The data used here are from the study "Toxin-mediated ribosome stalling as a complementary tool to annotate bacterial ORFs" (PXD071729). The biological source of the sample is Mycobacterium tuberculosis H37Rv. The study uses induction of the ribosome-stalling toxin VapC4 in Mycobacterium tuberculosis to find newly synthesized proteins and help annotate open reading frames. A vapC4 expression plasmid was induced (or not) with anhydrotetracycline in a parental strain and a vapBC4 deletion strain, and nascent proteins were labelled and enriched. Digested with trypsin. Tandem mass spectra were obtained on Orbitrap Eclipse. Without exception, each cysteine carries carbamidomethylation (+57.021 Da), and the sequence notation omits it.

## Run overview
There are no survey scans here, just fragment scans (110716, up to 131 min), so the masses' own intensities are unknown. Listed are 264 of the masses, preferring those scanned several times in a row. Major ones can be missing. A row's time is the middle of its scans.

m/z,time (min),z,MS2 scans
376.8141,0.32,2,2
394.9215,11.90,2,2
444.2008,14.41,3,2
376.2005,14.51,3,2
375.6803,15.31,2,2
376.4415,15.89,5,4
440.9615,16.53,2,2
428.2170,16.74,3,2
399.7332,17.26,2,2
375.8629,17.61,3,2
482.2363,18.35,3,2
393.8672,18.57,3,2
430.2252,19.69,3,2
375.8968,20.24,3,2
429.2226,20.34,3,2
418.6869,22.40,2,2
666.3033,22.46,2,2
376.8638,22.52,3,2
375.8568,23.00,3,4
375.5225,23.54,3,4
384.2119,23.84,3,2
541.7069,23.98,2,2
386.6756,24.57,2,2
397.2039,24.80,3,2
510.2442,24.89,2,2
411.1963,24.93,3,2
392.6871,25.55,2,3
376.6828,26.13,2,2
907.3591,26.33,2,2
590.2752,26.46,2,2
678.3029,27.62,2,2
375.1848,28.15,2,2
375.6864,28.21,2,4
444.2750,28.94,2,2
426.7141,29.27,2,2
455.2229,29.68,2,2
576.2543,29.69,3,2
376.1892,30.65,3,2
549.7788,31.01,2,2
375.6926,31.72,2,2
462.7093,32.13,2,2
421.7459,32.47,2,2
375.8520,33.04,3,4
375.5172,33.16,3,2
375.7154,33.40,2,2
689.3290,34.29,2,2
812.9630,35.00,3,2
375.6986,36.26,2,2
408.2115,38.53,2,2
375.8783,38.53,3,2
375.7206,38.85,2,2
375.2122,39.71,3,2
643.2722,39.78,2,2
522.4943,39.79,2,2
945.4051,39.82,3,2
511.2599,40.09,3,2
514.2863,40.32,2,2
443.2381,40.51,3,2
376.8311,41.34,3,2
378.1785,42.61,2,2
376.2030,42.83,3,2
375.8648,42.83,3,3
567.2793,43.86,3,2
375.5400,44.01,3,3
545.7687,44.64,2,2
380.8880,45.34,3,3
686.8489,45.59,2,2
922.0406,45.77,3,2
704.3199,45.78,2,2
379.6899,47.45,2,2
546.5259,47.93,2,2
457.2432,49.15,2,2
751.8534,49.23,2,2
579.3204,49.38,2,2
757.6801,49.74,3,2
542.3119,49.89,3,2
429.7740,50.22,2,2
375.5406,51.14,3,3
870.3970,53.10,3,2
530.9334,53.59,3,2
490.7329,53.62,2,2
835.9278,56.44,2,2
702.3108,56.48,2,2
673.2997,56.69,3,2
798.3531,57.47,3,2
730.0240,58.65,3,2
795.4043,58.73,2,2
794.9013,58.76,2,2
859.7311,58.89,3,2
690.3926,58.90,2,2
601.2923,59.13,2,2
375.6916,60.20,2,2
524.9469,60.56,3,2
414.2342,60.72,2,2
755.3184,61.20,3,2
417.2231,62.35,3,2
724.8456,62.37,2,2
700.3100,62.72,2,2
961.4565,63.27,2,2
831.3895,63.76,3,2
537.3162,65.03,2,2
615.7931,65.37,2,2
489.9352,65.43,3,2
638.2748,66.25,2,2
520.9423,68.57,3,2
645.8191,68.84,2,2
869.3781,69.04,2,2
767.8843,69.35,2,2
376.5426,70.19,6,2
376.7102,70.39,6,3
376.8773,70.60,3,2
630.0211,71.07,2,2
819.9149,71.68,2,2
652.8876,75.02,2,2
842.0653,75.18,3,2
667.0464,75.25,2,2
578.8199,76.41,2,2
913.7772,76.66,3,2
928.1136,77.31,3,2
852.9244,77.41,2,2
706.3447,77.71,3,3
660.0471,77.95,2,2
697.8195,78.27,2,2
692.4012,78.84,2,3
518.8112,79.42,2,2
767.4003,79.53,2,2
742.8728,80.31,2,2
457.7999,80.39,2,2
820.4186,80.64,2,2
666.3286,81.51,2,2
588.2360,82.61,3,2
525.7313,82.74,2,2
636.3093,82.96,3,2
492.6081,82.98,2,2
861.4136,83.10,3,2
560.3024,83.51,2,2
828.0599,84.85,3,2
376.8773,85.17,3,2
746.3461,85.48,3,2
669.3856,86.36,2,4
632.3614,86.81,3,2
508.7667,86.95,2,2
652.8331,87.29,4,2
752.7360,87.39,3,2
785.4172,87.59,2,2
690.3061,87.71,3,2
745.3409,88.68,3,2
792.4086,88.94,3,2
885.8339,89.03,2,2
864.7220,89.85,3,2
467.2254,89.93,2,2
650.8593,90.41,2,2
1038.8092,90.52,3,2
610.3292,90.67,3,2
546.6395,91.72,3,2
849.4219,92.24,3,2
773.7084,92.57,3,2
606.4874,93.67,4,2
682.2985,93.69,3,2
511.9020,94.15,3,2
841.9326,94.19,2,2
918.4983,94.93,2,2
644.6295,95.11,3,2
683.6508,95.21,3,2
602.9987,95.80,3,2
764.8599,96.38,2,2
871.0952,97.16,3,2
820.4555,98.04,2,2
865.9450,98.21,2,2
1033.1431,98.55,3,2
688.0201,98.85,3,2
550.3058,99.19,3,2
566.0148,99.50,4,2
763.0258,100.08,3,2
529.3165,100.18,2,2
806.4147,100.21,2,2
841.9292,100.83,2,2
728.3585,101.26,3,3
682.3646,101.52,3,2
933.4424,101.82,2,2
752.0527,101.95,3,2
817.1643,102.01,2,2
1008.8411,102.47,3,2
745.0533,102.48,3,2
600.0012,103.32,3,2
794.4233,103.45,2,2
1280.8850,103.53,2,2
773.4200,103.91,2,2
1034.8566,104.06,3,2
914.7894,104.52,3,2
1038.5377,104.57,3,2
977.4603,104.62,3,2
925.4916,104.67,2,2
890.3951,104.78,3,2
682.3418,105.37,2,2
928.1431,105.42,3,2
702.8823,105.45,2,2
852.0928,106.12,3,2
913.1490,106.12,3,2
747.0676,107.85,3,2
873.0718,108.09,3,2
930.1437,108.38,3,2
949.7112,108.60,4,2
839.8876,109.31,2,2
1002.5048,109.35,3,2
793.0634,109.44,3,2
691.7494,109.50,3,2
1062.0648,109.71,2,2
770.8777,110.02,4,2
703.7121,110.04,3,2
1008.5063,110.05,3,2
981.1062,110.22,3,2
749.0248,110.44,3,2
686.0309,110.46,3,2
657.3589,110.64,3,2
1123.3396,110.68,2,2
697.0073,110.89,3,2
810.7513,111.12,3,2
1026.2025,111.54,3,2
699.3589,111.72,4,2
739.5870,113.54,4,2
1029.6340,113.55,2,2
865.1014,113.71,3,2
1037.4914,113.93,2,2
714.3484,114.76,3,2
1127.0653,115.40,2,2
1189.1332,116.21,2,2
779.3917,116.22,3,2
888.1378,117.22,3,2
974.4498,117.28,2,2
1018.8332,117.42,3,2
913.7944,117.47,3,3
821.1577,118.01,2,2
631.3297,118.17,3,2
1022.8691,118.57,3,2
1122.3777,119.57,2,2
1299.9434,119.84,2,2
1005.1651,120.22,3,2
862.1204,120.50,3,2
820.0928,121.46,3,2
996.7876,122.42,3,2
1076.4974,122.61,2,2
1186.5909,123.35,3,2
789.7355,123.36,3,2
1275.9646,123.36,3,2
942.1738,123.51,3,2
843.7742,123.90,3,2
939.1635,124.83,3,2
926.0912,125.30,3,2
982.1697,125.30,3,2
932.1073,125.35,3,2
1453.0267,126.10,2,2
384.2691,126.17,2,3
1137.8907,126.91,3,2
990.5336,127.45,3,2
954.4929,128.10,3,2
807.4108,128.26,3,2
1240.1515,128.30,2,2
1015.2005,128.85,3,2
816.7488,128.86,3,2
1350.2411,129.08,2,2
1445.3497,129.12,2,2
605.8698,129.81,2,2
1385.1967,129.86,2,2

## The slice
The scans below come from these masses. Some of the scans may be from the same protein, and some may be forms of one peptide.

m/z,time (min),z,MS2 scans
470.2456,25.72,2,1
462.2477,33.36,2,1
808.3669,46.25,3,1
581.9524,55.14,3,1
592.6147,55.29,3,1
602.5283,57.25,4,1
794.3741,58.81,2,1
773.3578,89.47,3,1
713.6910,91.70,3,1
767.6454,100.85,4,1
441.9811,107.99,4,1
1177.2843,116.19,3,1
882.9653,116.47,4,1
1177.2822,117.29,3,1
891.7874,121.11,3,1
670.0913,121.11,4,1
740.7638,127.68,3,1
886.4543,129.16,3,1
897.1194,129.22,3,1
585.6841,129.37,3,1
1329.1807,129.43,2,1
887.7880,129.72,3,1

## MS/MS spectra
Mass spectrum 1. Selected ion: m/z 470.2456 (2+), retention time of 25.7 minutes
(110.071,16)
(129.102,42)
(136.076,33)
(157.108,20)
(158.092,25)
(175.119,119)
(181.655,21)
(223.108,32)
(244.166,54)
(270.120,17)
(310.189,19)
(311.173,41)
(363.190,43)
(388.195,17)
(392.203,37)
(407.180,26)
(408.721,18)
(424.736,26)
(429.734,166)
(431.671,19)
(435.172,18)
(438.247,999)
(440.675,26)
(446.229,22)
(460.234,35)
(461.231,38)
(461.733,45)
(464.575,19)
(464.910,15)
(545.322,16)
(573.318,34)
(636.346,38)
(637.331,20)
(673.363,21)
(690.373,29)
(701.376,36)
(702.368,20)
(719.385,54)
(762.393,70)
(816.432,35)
Explained peaks: immonium Y = 136.076; y1-H2O = 157.108; y1-NH3 = 158.092; y1 = 175.119; precursor-CH4SO++ = 438.247; b4-CH4SO = 460.234; precursor-H2O++ = 461.231; precursor-NH3++ = 461.733; b5-CH4SO = 573.318; y5 = 636.346; b6-CH4SO = 701.376; y6-CH4SO = 719.385
Ranking:
1. RM(ox)GYLQR - 85%

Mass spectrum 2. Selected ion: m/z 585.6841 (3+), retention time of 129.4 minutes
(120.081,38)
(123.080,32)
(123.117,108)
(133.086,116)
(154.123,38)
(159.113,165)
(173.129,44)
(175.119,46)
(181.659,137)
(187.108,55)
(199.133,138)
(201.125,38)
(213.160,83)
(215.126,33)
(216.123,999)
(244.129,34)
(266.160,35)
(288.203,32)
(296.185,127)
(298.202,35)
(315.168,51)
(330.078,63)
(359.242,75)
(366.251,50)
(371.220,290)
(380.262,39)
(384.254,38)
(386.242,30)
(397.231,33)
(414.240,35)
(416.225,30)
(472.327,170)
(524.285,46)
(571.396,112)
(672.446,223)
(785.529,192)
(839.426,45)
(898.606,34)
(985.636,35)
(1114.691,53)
Explained peaks: a2 = 159.113; y1 = 175.119; b2 = 187.108; b3 = 244.129; y2 = 288.203; b4 = 315.168; y3 = 359.242; y7-H2O++ = 384.254; a5 = 386.242; b5 = 414.240; y4 = 472.327; b7-H2O = 524.285; y5 = 571.396; y6 = 672.446; y7 = 785.529; b10-H2O = 839.426; y8 = 898.606; y9 = 985.636; y10 = 1114.691
Ranking:
1. SVGAVGAVESILTVLALR - 99%

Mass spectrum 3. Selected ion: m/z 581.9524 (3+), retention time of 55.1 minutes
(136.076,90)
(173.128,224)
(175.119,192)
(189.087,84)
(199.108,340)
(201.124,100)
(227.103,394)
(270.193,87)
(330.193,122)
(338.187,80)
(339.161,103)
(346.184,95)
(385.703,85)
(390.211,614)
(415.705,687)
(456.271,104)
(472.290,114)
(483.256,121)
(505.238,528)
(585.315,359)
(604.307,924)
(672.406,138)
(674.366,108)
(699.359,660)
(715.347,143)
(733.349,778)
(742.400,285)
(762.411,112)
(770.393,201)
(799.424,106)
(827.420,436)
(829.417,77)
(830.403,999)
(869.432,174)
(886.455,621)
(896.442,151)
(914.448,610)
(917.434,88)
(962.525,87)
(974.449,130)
Explained peaks: y1 = 175.119; int PE-CO = 199.108; int PE = 227.103; b2 = 270.193; b6++ = 385.703; y3 = 390.211; y7++ = 415.705; b3 = 456.271; y4 = 505.238; b4 = 585.315; y5 = 604.307; b5 = 699.359; y6 = 733.349; a6 = 742.400; b6 = 770.393; a7 = 799.424; b7 = 827.420; y7 = 830.403; a8 = 886.455; b8-H2O = 896.442; b8 = 914.448; y8 = 917.434; y9 = 974.449
Ranking:
1. RLWENAGSPEVDTNR - 99%

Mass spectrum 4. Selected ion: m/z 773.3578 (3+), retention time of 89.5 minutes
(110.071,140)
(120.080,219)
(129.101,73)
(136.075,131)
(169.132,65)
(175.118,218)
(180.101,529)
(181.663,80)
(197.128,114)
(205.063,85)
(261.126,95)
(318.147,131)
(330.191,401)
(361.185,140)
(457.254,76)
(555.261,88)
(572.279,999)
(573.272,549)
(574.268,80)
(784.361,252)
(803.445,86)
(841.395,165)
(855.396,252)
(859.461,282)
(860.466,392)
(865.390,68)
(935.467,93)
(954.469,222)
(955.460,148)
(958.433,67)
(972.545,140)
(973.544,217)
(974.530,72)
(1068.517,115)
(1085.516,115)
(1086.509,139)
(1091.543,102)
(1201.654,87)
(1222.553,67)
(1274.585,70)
Explained peaks: immonium H = 110.071; immonium F = 120.080; y1 = 175.118; b2-CH4SO = 197.128; int M(ox)G = 205.063; b2 = 261.126; b3 = 318.147; y3 = 361.185; y5-NH3 = 555.261; y5 = 572.279; y7 = 784.361; y8 = 855.396; y16++ = 865.390; y9 = 954.469; y10 = 1085.516; y11 = 1222.553
Ranking:
1. IM(ox)GASITSDGFHMVAPDPNGER - 99%

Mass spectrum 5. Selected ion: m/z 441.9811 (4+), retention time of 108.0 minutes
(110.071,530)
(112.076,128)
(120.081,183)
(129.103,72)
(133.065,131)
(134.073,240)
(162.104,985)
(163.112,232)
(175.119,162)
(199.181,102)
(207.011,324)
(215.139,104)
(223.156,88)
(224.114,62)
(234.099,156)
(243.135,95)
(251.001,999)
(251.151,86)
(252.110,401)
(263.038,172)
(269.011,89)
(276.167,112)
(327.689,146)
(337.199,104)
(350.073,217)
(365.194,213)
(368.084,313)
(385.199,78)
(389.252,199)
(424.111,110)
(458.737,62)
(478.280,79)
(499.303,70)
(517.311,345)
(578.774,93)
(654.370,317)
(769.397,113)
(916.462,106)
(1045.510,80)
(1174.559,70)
Explained peaks: immonium H = 110.071; immonium F = 120.081; y1 = 175.119; int GGH = 252.110; y2 = 276.167; y5++ = 327.689; a4 = 337.199; b4 = 365.194; y6++ = 385.199; y3 = 389.252; y7++ = 458.737; b5 = 478.280; y4-H2O = 499.303; y4 = 517.311; y9-H2O++ = 578.774; y5 = 654.370; y6 = 769.397; y7 = 916.462; y8 = 1045.510; y9 = 1174.559
Ranking:
1. IGGHLLEEFDHQLTR - 99%

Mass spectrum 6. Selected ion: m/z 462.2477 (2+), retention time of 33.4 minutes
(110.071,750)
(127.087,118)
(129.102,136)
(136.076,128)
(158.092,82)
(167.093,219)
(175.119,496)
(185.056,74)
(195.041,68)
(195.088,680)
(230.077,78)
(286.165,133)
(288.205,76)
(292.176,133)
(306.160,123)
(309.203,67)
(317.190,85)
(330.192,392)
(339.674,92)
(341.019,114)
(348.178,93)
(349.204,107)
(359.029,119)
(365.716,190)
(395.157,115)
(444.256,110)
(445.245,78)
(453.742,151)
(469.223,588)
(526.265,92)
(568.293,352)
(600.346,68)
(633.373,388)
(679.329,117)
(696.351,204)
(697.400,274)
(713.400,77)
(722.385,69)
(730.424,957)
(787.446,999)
Explained peaks: immonium Y = 136.076; y1-NH3 = 158.092; y1 = 175.119; precursor-NH3++ = 453.742
Ranking:
1. RMGYLQR - 55%

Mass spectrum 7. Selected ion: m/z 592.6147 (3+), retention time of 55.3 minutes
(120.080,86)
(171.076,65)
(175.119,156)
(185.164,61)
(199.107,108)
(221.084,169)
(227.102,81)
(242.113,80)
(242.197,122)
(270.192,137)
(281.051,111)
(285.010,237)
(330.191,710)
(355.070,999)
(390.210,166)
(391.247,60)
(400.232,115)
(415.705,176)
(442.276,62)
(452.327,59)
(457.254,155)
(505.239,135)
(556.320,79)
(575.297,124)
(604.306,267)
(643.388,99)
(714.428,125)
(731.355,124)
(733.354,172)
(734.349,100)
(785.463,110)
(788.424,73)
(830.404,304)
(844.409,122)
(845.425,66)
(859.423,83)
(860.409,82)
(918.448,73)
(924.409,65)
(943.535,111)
Compared with scan 3, the neutral mass is about 31.99 Da heavier. Shared peaks include that scan's b2, y1, y3, y4, y5, y6, y7 and y7++. Moved by the same mass: that scan's b5 to 731.355.
Explained peaks: y1 = 175.119; int GSP = 242.113; a2 = 242.197; b2 = 270.192; y3 = 390.210; y7++ = 415.705; y4 = 505.239; y5 = 604.306; b5 = 731.355; y6 = 733.354; y7 = 830.404
Ranking:
1. RLW(diox)ENAGSPEVDTNR - 85%

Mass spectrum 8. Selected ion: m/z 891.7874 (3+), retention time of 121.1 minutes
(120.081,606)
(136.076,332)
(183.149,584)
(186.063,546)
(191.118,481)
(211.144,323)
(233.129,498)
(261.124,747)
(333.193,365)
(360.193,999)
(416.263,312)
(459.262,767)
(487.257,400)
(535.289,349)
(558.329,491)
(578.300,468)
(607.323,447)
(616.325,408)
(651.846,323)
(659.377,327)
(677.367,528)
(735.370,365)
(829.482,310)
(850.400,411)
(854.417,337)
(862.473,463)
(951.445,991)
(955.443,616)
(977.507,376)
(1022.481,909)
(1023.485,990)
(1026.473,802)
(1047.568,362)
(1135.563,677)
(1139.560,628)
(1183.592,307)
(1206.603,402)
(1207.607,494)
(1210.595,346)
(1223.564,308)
Explained peaks: immonium F = 120.081; immonium Y = 136.076; a2 = 191.118; y2 = 333.193; int PYV = 360.193; int PYVV = 459.262; y4 = 535.289; int PYVVV = 558.329; b5 = 578.300; int PYVVVT = 659.377; b6 = 677.367; y6 = 735.370; y7 = 850.400; y8 = 951.445; y9 = 1022.481; y9 isotope = 1023.485; y10 = 1135.563; y11 = 1206.603; y11 isotope = 1207.607
Ranking:
1. AFPYVVVTGIAM(ox)TTALATDAETTWK - 90%

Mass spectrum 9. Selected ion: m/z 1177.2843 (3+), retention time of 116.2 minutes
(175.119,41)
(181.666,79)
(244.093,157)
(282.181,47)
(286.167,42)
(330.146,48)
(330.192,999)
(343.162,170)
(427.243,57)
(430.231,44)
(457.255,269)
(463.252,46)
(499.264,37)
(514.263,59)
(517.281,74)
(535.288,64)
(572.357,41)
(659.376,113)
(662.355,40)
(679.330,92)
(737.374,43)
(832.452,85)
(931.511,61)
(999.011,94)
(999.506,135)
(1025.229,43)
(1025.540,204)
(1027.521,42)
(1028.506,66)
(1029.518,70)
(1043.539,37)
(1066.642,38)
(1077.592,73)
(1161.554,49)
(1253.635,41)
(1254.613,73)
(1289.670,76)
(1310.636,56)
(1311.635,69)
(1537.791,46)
Explained peaks: y1 = 175.119; b2 = 244.093; b3 = 343.162; y7++ = 430.231; y9-H2O++ = 514.263; b5-H2O = 535.288; y18++ = 999.011; y18++ isotope = 999.506
Ranking:
1. DQVIPPTLNLVNLDPEIDLDVVAGEPRPGNYR as its M+1 isotope - 55%

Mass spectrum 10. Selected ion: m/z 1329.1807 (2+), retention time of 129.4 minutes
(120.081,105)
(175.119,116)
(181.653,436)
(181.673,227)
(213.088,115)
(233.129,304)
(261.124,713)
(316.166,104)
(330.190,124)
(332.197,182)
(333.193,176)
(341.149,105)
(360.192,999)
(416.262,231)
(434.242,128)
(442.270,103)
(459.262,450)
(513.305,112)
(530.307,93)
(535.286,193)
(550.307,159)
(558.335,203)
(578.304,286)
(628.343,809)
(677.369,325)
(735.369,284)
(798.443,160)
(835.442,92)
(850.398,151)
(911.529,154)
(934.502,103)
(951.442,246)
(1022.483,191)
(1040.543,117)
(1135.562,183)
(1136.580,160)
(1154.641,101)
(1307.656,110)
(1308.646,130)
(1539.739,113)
Relative to scan 8, this peptide measures about 15.99 Da lighter. Recurring here: that scan's b6, y2, y4, y6, y7, y8, y9 and y10.
Explained peaks: immonium F = 120.081; b3 = 316.166; y2 = 333.193; int PYV = 360.192; y3 = 434.242; int PYVV = 459.262; y4 = 535.286; a5 = 550.307; int PYVVV = 558.335; b5 = 578.304; b6 = 677.369; y6 = 735.369; y7 = 850.398; b9 = 934.502; y8 = 951.442; y9 = 1022.483; y20++ = 1040.543; y10 = 1135.562; y12 = 1307.656; y14 = 1539.739
Ranking:
1. AFPYVVVTGIAMTTALATDAETTWK - 99%

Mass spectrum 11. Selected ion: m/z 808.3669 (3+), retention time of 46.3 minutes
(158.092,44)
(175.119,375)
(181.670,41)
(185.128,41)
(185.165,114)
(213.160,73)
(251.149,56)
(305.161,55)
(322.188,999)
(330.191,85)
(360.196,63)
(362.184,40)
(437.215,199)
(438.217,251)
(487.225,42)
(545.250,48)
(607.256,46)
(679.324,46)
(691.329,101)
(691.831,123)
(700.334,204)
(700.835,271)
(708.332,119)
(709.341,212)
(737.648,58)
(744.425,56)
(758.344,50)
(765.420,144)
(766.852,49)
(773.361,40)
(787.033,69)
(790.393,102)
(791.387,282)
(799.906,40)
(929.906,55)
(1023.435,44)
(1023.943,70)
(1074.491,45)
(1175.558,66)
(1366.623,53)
Explained peaks: y1-NH3 = 158.092; y1 = 175.119; a2 = 185.165; b2 = 213.160; b3 = 360.196; y12-H2O++ = 700.334; y12-NH3++ = 700.835; y12++ = 709.341; y19+++ = 737.648; b7-H2O = 758.344; y13++ = 766.852; precursor-CH4SO+++ = 787.033; y16-NH3++ = 929.906; y18-H2O++ = 1023.435; y18-NH3++ = 1023.943
Ranking:
1. IVM(ox)STNNDDPAGACRPFDRDR - 90%

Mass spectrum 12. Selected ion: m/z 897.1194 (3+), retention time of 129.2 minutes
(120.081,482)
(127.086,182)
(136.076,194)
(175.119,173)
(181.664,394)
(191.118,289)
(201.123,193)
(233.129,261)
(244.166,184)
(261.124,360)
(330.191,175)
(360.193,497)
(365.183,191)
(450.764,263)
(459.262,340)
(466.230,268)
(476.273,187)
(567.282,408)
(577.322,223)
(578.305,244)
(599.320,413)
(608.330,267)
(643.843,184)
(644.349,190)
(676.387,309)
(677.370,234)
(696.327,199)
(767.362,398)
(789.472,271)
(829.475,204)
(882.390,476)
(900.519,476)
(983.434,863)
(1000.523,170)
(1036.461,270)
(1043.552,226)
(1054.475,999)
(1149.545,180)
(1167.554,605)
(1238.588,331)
Against scan 10, this peptide measures about 31.99 Da heavier. The peaks in common include scan 10's b5 and b6. Moved by the same mass: that scan's y2 to 365.183, y3 to 466.230, y4 to 567.282, y6 to 767.362, y7 to 882.390.
Explained peaks: immonium F = 120.081; immonium Y = 136.076; a2 = 191.118; int VT = 201.123; int PY-CO = 233.129; int PY = 261.124; int PYV = 360.193; y2 = 365.183; int PYVV = 459.262; y3 = 466.230; y4 = 567.282; b5 = 578.305; b6 = 677.370; y5 = 696.327; y6 = 767.362; y7 = 882.390; y8 = 983.434; y9-H2O = 1036.461; y9 = 1054.475; y10-H2O = 1149.545; y10 = 1167.554; y11 = 1238.588
Ranking:
1. AFPYVVVTGIAMTTALATDAETTW(diox)K - 90%

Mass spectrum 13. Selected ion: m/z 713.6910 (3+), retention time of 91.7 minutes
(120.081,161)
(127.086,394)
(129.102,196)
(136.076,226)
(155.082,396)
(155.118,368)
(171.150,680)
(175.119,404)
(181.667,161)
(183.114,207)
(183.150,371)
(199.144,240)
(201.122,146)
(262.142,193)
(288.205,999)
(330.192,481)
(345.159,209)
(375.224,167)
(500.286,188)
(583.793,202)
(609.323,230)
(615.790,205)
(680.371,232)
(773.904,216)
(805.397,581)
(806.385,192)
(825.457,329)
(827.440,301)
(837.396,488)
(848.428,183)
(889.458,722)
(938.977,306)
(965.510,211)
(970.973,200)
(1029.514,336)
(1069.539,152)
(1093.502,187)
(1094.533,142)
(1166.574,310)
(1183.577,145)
Explained peaks: a2 = 171.150; y1 = 175.119; b2 = 199.144; y2 = 288.205; y4 = 500.286; y10-CH4SO++ = 583.793; y10++ = 615.790; y15-CH4SO++ = 805.397; y7-CH4SO = 825.457; y15++ = 837.396; y7 = 889.458; y18-CH4SO++ = 938.977; y18++ = 970.973; y9-CH4SO = 1029.514; y9 = 1093.502; y10-CH4SO = 1166.574
Ranking:
1. VVGPISGADLHGM(ox)LEM(ox)PDLR - 90%

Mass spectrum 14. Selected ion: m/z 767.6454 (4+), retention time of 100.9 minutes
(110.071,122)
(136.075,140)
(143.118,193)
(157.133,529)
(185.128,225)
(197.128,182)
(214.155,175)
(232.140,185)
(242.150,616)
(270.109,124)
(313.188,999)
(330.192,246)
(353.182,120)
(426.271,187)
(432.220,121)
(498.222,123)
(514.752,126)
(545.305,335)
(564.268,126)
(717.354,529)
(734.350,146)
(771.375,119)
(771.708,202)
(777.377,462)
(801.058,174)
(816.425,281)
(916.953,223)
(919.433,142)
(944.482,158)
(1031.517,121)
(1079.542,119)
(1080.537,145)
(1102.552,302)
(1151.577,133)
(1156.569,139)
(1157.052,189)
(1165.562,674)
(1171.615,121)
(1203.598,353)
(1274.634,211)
Explained peaks: immonium H = 110.071; a2 = 157.133; b2 = 185.128; int IQ-CO = 214.155; y2 = 232.140; int IQ = 242.150; int PGD = 270.109; b3 = 313.188; b4 = 426.271; y4 = 432.220; int PGDID = 498.222; y10-NH3++ = 514.752; y5 = 545.305; y7 = 717.354; y23+++ = 777.377; y24+++ = 801.058; y8 = 816.425; y18++ = 916.953; y9 = 944.482; y11 = 1102.552; y23-NH3++ = 1157.052; y23++ = 1165.562; y12 = 1203.598; y13 = 1274.634
Ranking:
1. AIQLAGLAPGDIDHVNAHATGTQVGDLAEGR - 99%

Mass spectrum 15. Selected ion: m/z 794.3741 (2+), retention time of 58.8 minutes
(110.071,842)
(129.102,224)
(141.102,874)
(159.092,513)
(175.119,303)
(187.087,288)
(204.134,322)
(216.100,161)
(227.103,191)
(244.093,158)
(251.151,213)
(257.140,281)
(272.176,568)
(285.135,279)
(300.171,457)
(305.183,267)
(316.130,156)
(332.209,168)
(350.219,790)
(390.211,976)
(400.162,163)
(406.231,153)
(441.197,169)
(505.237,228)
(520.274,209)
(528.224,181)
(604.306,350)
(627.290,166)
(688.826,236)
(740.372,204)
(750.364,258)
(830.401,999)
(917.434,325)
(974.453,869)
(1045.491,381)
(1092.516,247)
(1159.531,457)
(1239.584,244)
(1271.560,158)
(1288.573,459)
Compared with scan 3, the neutral mass is about 156.10 Da lighter. The peaks in common include that scan's y1, y3, y4, y5, y7, y8 and y9. Shifted by that mass: that scan's b3 to 300.171 (b2 here).
Explained peaks: immonium W = 159.092; y1 = 175.119; int TN = 216.100; int PE = 227.103; int EN = 244.093; a2 = 272.176; b2 = 300.171; int WE = 316.130; y3 = 390.211; int PEVD = 441.197; y4 = 505.237; y5 = 604.306; y7 = 830.401; y8 = 917.434; y9 = 974.453; y10 = 1045.491; y11 = 1159.531; y12-NH3 = 1271.560; y12 = 1288.573
Ranking:
1. LWENAGSPEVDTNR - 99%

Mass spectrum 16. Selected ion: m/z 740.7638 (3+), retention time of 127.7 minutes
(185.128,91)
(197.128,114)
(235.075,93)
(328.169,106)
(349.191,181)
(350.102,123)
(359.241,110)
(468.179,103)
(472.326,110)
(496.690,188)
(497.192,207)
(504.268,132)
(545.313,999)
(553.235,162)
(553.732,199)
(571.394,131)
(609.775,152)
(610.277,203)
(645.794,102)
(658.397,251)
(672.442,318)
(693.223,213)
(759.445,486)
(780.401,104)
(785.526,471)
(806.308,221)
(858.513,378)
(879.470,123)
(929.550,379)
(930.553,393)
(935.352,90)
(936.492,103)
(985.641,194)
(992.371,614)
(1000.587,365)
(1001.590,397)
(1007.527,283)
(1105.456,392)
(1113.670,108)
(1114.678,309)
Relative to scan 2, the neutral mass is about 465.24 Da heavier. The peaks in common include scan 2's y3, y4, y5, y6, y7, y9 and y10. Moved by the same mass: that scan's b4 to 780.401 (b9 here), b5 to 879.470 (b10 here).
Explained peaks: y3 = 359.241; y4 = 472.326; b12++ = 504.268; y5 = 571.394; y6 = 672.442; b9 = 780.401; y7 = 785.526; b10 = 879.470; b11 = 936.492; y9 = 985.641; b12 = 1007.527; y10 = 1114.678
Ranking:
1. SALGHSVGAVGAVESILTVLALR - 99%
Probable co-eluting peptide: M(ox)SDPDMIEGIIAAVTIPVMAK, charge 3, m/z 740.05; its peaks: b2 = 235.075; y3 = 349.191; b3 = 350.102; y5 = 545.313; y6 = 658.397; b6 = 693.223; y7 = 759.445; b7 = 806.308; y8 = 858.513; y9 = 929.550; b8 = 935.352; b9 = 992.371; y10 = 1000.587; b10 = 1105.456; y11 = 1113.670

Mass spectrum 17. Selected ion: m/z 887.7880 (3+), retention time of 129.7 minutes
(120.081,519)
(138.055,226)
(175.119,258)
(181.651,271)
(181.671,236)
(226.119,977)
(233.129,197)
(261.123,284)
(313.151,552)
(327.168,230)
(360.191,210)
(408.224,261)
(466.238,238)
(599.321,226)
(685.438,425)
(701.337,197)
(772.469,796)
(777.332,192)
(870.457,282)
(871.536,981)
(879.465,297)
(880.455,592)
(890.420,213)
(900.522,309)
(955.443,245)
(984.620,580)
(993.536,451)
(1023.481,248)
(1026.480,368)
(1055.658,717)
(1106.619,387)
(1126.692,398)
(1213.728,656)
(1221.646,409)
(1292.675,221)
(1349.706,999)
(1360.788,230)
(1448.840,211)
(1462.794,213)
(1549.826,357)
Explained peaks: nothing assigned
Ranking: not identified

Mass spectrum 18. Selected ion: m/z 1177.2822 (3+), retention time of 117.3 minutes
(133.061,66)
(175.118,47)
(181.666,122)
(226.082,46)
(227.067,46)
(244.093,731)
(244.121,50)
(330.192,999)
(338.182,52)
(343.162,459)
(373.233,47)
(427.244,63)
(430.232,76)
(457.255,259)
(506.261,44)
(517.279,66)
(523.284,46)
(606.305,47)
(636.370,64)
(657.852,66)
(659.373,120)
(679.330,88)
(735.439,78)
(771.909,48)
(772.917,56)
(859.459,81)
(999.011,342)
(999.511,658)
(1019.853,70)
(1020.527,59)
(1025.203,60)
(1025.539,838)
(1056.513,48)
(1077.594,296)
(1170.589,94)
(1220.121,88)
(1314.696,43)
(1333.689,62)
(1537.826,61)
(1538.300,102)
Explained peaks: y1 = 175.118; b2-H2O = 226.082; b2-NH3 = 227.067; b2 = 244.093; y2 = 338.182; b3 = 343.162; y7++ = 430.232; y5 = 606.305; int PPTLNL = 636.370; y12++ = 657.852; y14++ = 771.909; y7 = 859.459; y18++ = 999.011; y18++ isotope = 999.511; y19++ = 1056.513; y21++ = 1170.589; y22++ = 1220.121; y12 = 1314.696; y24++ = 1333.689
Ranking:
1. DQVIPPTLNLVN(deam)LDPEIDLDVVAGEPRPGNYR - 70%
2. DQVIPPTLNLVNLDPEIDLDVVAGEPRPGNYR as its M+1 isotope - 10%

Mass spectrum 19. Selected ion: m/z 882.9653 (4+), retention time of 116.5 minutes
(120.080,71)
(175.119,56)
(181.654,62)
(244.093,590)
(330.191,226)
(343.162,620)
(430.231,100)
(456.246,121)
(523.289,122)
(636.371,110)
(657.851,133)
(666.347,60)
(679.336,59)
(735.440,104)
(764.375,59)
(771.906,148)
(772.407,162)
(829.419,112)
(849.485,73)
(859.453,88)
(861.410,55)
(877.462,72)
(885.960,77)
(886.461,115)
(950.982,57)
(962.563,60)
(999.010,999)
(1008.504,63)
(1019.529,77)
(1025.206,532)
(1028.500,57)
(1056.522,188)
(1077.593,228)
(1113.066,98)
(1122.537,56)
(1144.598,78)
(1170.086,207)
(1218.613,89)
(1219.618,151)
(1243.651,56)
Explained peaks: y1 = 175.119; b2 = 244.093; b3 = 343.162; y7++ = 430.231; b4 = 456.246; int PPTLN = 523.289; int PPTLNL = 636.371; y12++ = 657.851; y18+++ = 666.347; y14++ = 771.906; y14++ isotope = 772.407; y15++ = 829.419; y7 = 859.453; y16++ = 885.960; y16++ isotope = 886.461; y18++ = 999.010; y28+++ = 1025.206; y9-NH3 = 1028.500; y19++ = 1056.522; y20++ = 1113.066; y21++ = 1170.086; y22++ = 1219.618
Ranking:
1. DQVIPPTLNLVNLDPEIDLDVVAGEPRPGNYR - 90%

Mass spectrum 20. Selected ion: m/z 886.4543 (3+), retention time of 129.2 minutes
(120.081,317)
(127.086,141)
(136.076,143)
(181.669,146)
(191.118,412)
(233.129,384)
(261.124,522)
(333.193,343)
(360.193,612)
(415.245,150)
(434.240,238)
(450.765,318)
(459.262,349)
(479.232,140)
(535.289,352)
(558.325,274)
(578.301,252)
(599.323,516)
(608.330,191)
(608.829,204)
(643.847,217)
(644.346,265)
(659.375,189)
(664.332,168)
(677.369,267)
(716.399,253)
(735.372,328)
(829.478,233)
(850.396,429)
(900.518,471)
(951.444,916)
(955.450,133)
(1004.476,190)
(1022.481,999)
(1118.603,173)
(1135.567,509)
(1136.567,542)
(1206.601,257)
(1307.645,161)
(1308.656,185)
Same neutral mass as scan 10, in a different charge state and at about the same time. Recurring here: scan 10's y3, y4, y6, y7, y8, y9, y10 and y12.
Explained peaks: immonium F = 120.081; immonium Y = 136.076; a2 = 191.118; int PY-CO = 233.129; int PY = 261.124; y2 = 333.193; int PYV = 360.193; y3 = 434.240; int PYVV = 459.262; b4 = 479.232; y4 = 535.289; b5 = 578.301; int PYVVVT = 659.375; y5 = 664.332; b6 = 677.369; y6 = 735.372; y7 = 850.396; y8 = 951.444; y9-H2O = 1004.476; y9 = 1022.481; y10 = 1135.567; y10 isotope = 1136.567; y11 = 1206.601; y12 = 1307.645; y12 isotope = 1308.656
Ranking:
1. AFPYVVVTGIAMTTALATDAETTWK - 99%

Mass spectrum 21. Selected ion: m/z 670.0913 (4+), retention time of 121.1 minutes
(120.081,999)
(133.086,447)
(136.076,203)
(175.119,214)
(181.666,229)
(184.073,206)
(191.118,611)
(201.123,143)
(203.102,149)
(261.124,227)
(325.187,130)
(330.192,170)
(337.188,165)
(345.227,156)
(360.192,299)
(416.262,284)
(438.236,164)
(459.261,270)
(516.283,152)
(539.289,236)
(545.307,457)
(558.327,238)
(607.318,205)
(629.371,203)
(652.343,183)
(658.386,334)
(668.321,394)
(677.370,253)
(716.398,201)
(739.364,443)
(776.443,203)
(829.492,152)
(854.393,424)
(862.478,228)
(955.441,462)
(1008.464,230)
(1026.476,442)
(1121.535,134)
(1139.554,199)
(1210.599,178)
Compared with scan 8, this peptide measures about 4.00 Da heavier. The peaks in common include scan 8's b6. Shifted by that mass: that scan's y2 to 337.188, y4 to 539.289, y6 to 739.364, y7 to 854.393, y8 to 955.441.
Explained peaks: immonium F = 120.081; immonium Y = 136.076; a2 = 191.118; int VT = 201.123; int TT = 203.102; int PY = 261.124; y2 = 337.188; int PYV = 360.192; y3 = 438.236; int PYVV = 459.261; y4 = 539.289; int PYVVV = 558.327; y5 = 668.321; b6 = 677.370; y6 = 739.364; b7 = 776.443; y7 = 854.393; y8 = 955.441; y9-H2O = 1008.464; y9 = 1026.476; y10 = 1139.554; y11 = 1210.599
Ranking:
1. AFPYVVVTGIAM(ox)TTALATDAETTW(kyn)K - 90%

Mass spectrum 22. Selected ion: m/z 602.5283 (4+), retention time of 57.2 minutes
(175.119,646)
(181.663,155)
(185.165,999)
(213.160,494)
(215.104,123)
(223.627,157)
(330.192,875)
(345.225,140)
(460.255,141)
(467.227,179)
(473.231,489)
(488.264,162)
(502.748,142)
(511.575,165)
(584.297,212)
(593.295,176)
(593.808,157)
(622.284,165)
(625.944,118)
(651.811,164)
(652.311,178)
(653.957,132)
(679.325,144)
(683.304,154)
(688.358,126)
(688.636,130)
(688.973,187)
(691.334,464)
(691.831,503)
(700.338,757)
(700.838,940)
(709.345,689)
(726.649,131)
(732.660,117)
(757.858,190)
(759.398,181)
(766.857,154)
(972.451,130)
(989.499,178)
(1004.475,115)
Relative to scan 11, the neutral mass is about 15.99 Da lighter. The peaks in common include scan 11's b2, y1, y12++ and y13++.
Explained peaks: y1 = 175.119; a2 = 185.165; b2 = 213.160; y3++ = 223.627; y12+++ = 473.231; y13+++ = 511.575; y16+++ = 625.944; y11-H2O++ = 651.811; y11-H2O++ isotope = 652.311; y18+++ = 688.636; y18+++ isotope = 688.973; y12-H2O++ = 700.338; y12-H2O++ isotope = 700.838; y12++ = 709.345; y13-H2O++ = 757.858; y13++ = 766.857
Ranking:
1. IVMSTNNDDPAGACRPFDRDR - 90%

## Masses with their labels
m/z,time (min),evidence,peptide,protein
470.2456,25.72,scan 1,RM(ox)GYLQR,kasB
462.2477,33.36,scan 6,RMGYLQR (uncertain),"kasB, if the peptide is right"
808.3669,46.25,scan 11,IVM(ox)STNNDDPAGACRPFDRDR,kasB
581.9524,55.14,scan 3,RLWENAGSPEVDTNR,kasB
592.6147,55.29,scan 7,RLW(diox)ENAGSPEVDTNR,kasB
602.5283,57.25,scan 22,IVMSTNNDDPAGACRPFDRDR,kasB
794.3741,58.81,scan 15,LWENAGSPEVDTNR,kasB
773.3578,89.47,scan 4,IM(ox)GASITSDGFHMVAPDPNGER,kasB
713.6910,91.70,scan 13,VVGPISGADLHGM(ox)LEM(ox)PDLR,"DSG1 of Homo sapiens, a contaminant"
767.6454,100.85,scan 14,AIQLAGLAPGDIDHVNAHATGTQVGDLAEGR,kasB
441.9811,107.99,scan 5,IGGHLLEEFDHQLTR,kasB
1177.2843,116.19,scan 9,DQVIPPTLNLVNLDPEIDLDVVAGEPRPGNYR as its M+1 isotope (uncertain),"kasB, if the peptide is right"
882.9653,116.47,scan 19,DQVIPPTLNLVNLDPEIDLDVVAGEPRPGNYR,kasB
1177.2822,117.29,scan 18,DQVIPPTLNLVN(deam)LDPEIDLDVVAGEPRPGNYR (uncertain),"kasB, if the peptide is right"
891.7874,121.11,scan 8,AFPYVVVTGIAM(ox)TTALATDAETTWK,kasB
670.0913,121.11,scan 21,AFPYVVVTGIAM(ox)TTALATDAETTW(kyn)K,kasB
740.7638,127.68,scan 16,SALGHSVGAVGAVESILTVLALR,kasB
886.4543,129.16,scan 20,AFPYVVVTGIAMTTALATDAETTWK,kasB
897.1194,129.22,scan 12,AFPYVVVTGIAMTTALATDAETTW(diox)K,kasB
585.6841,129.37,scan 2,SVGAVGAVESILTVLALR,kasB
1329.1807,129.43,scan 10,AFPYVVVTGIAMTTALATDAETTWK,kasB
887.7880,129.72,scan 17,unassigned,-

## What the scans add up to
- Scans 1, 2, 3, 4, 5, 7, 8, 10, 11, 12, 14, 15, 16, 19, 20, 21 and 22: 11 peptides of 3-oxoacyl-[acyl-carrier-protein] synthase 2 (kasB, P9WQD7). These scans cover residues 9-33, 59-73, 78-84, 92-106, 214-234, 265-286, 294-324 and 342-396 of its 417 residues. Scans 6, 9 and 18 may belong here too.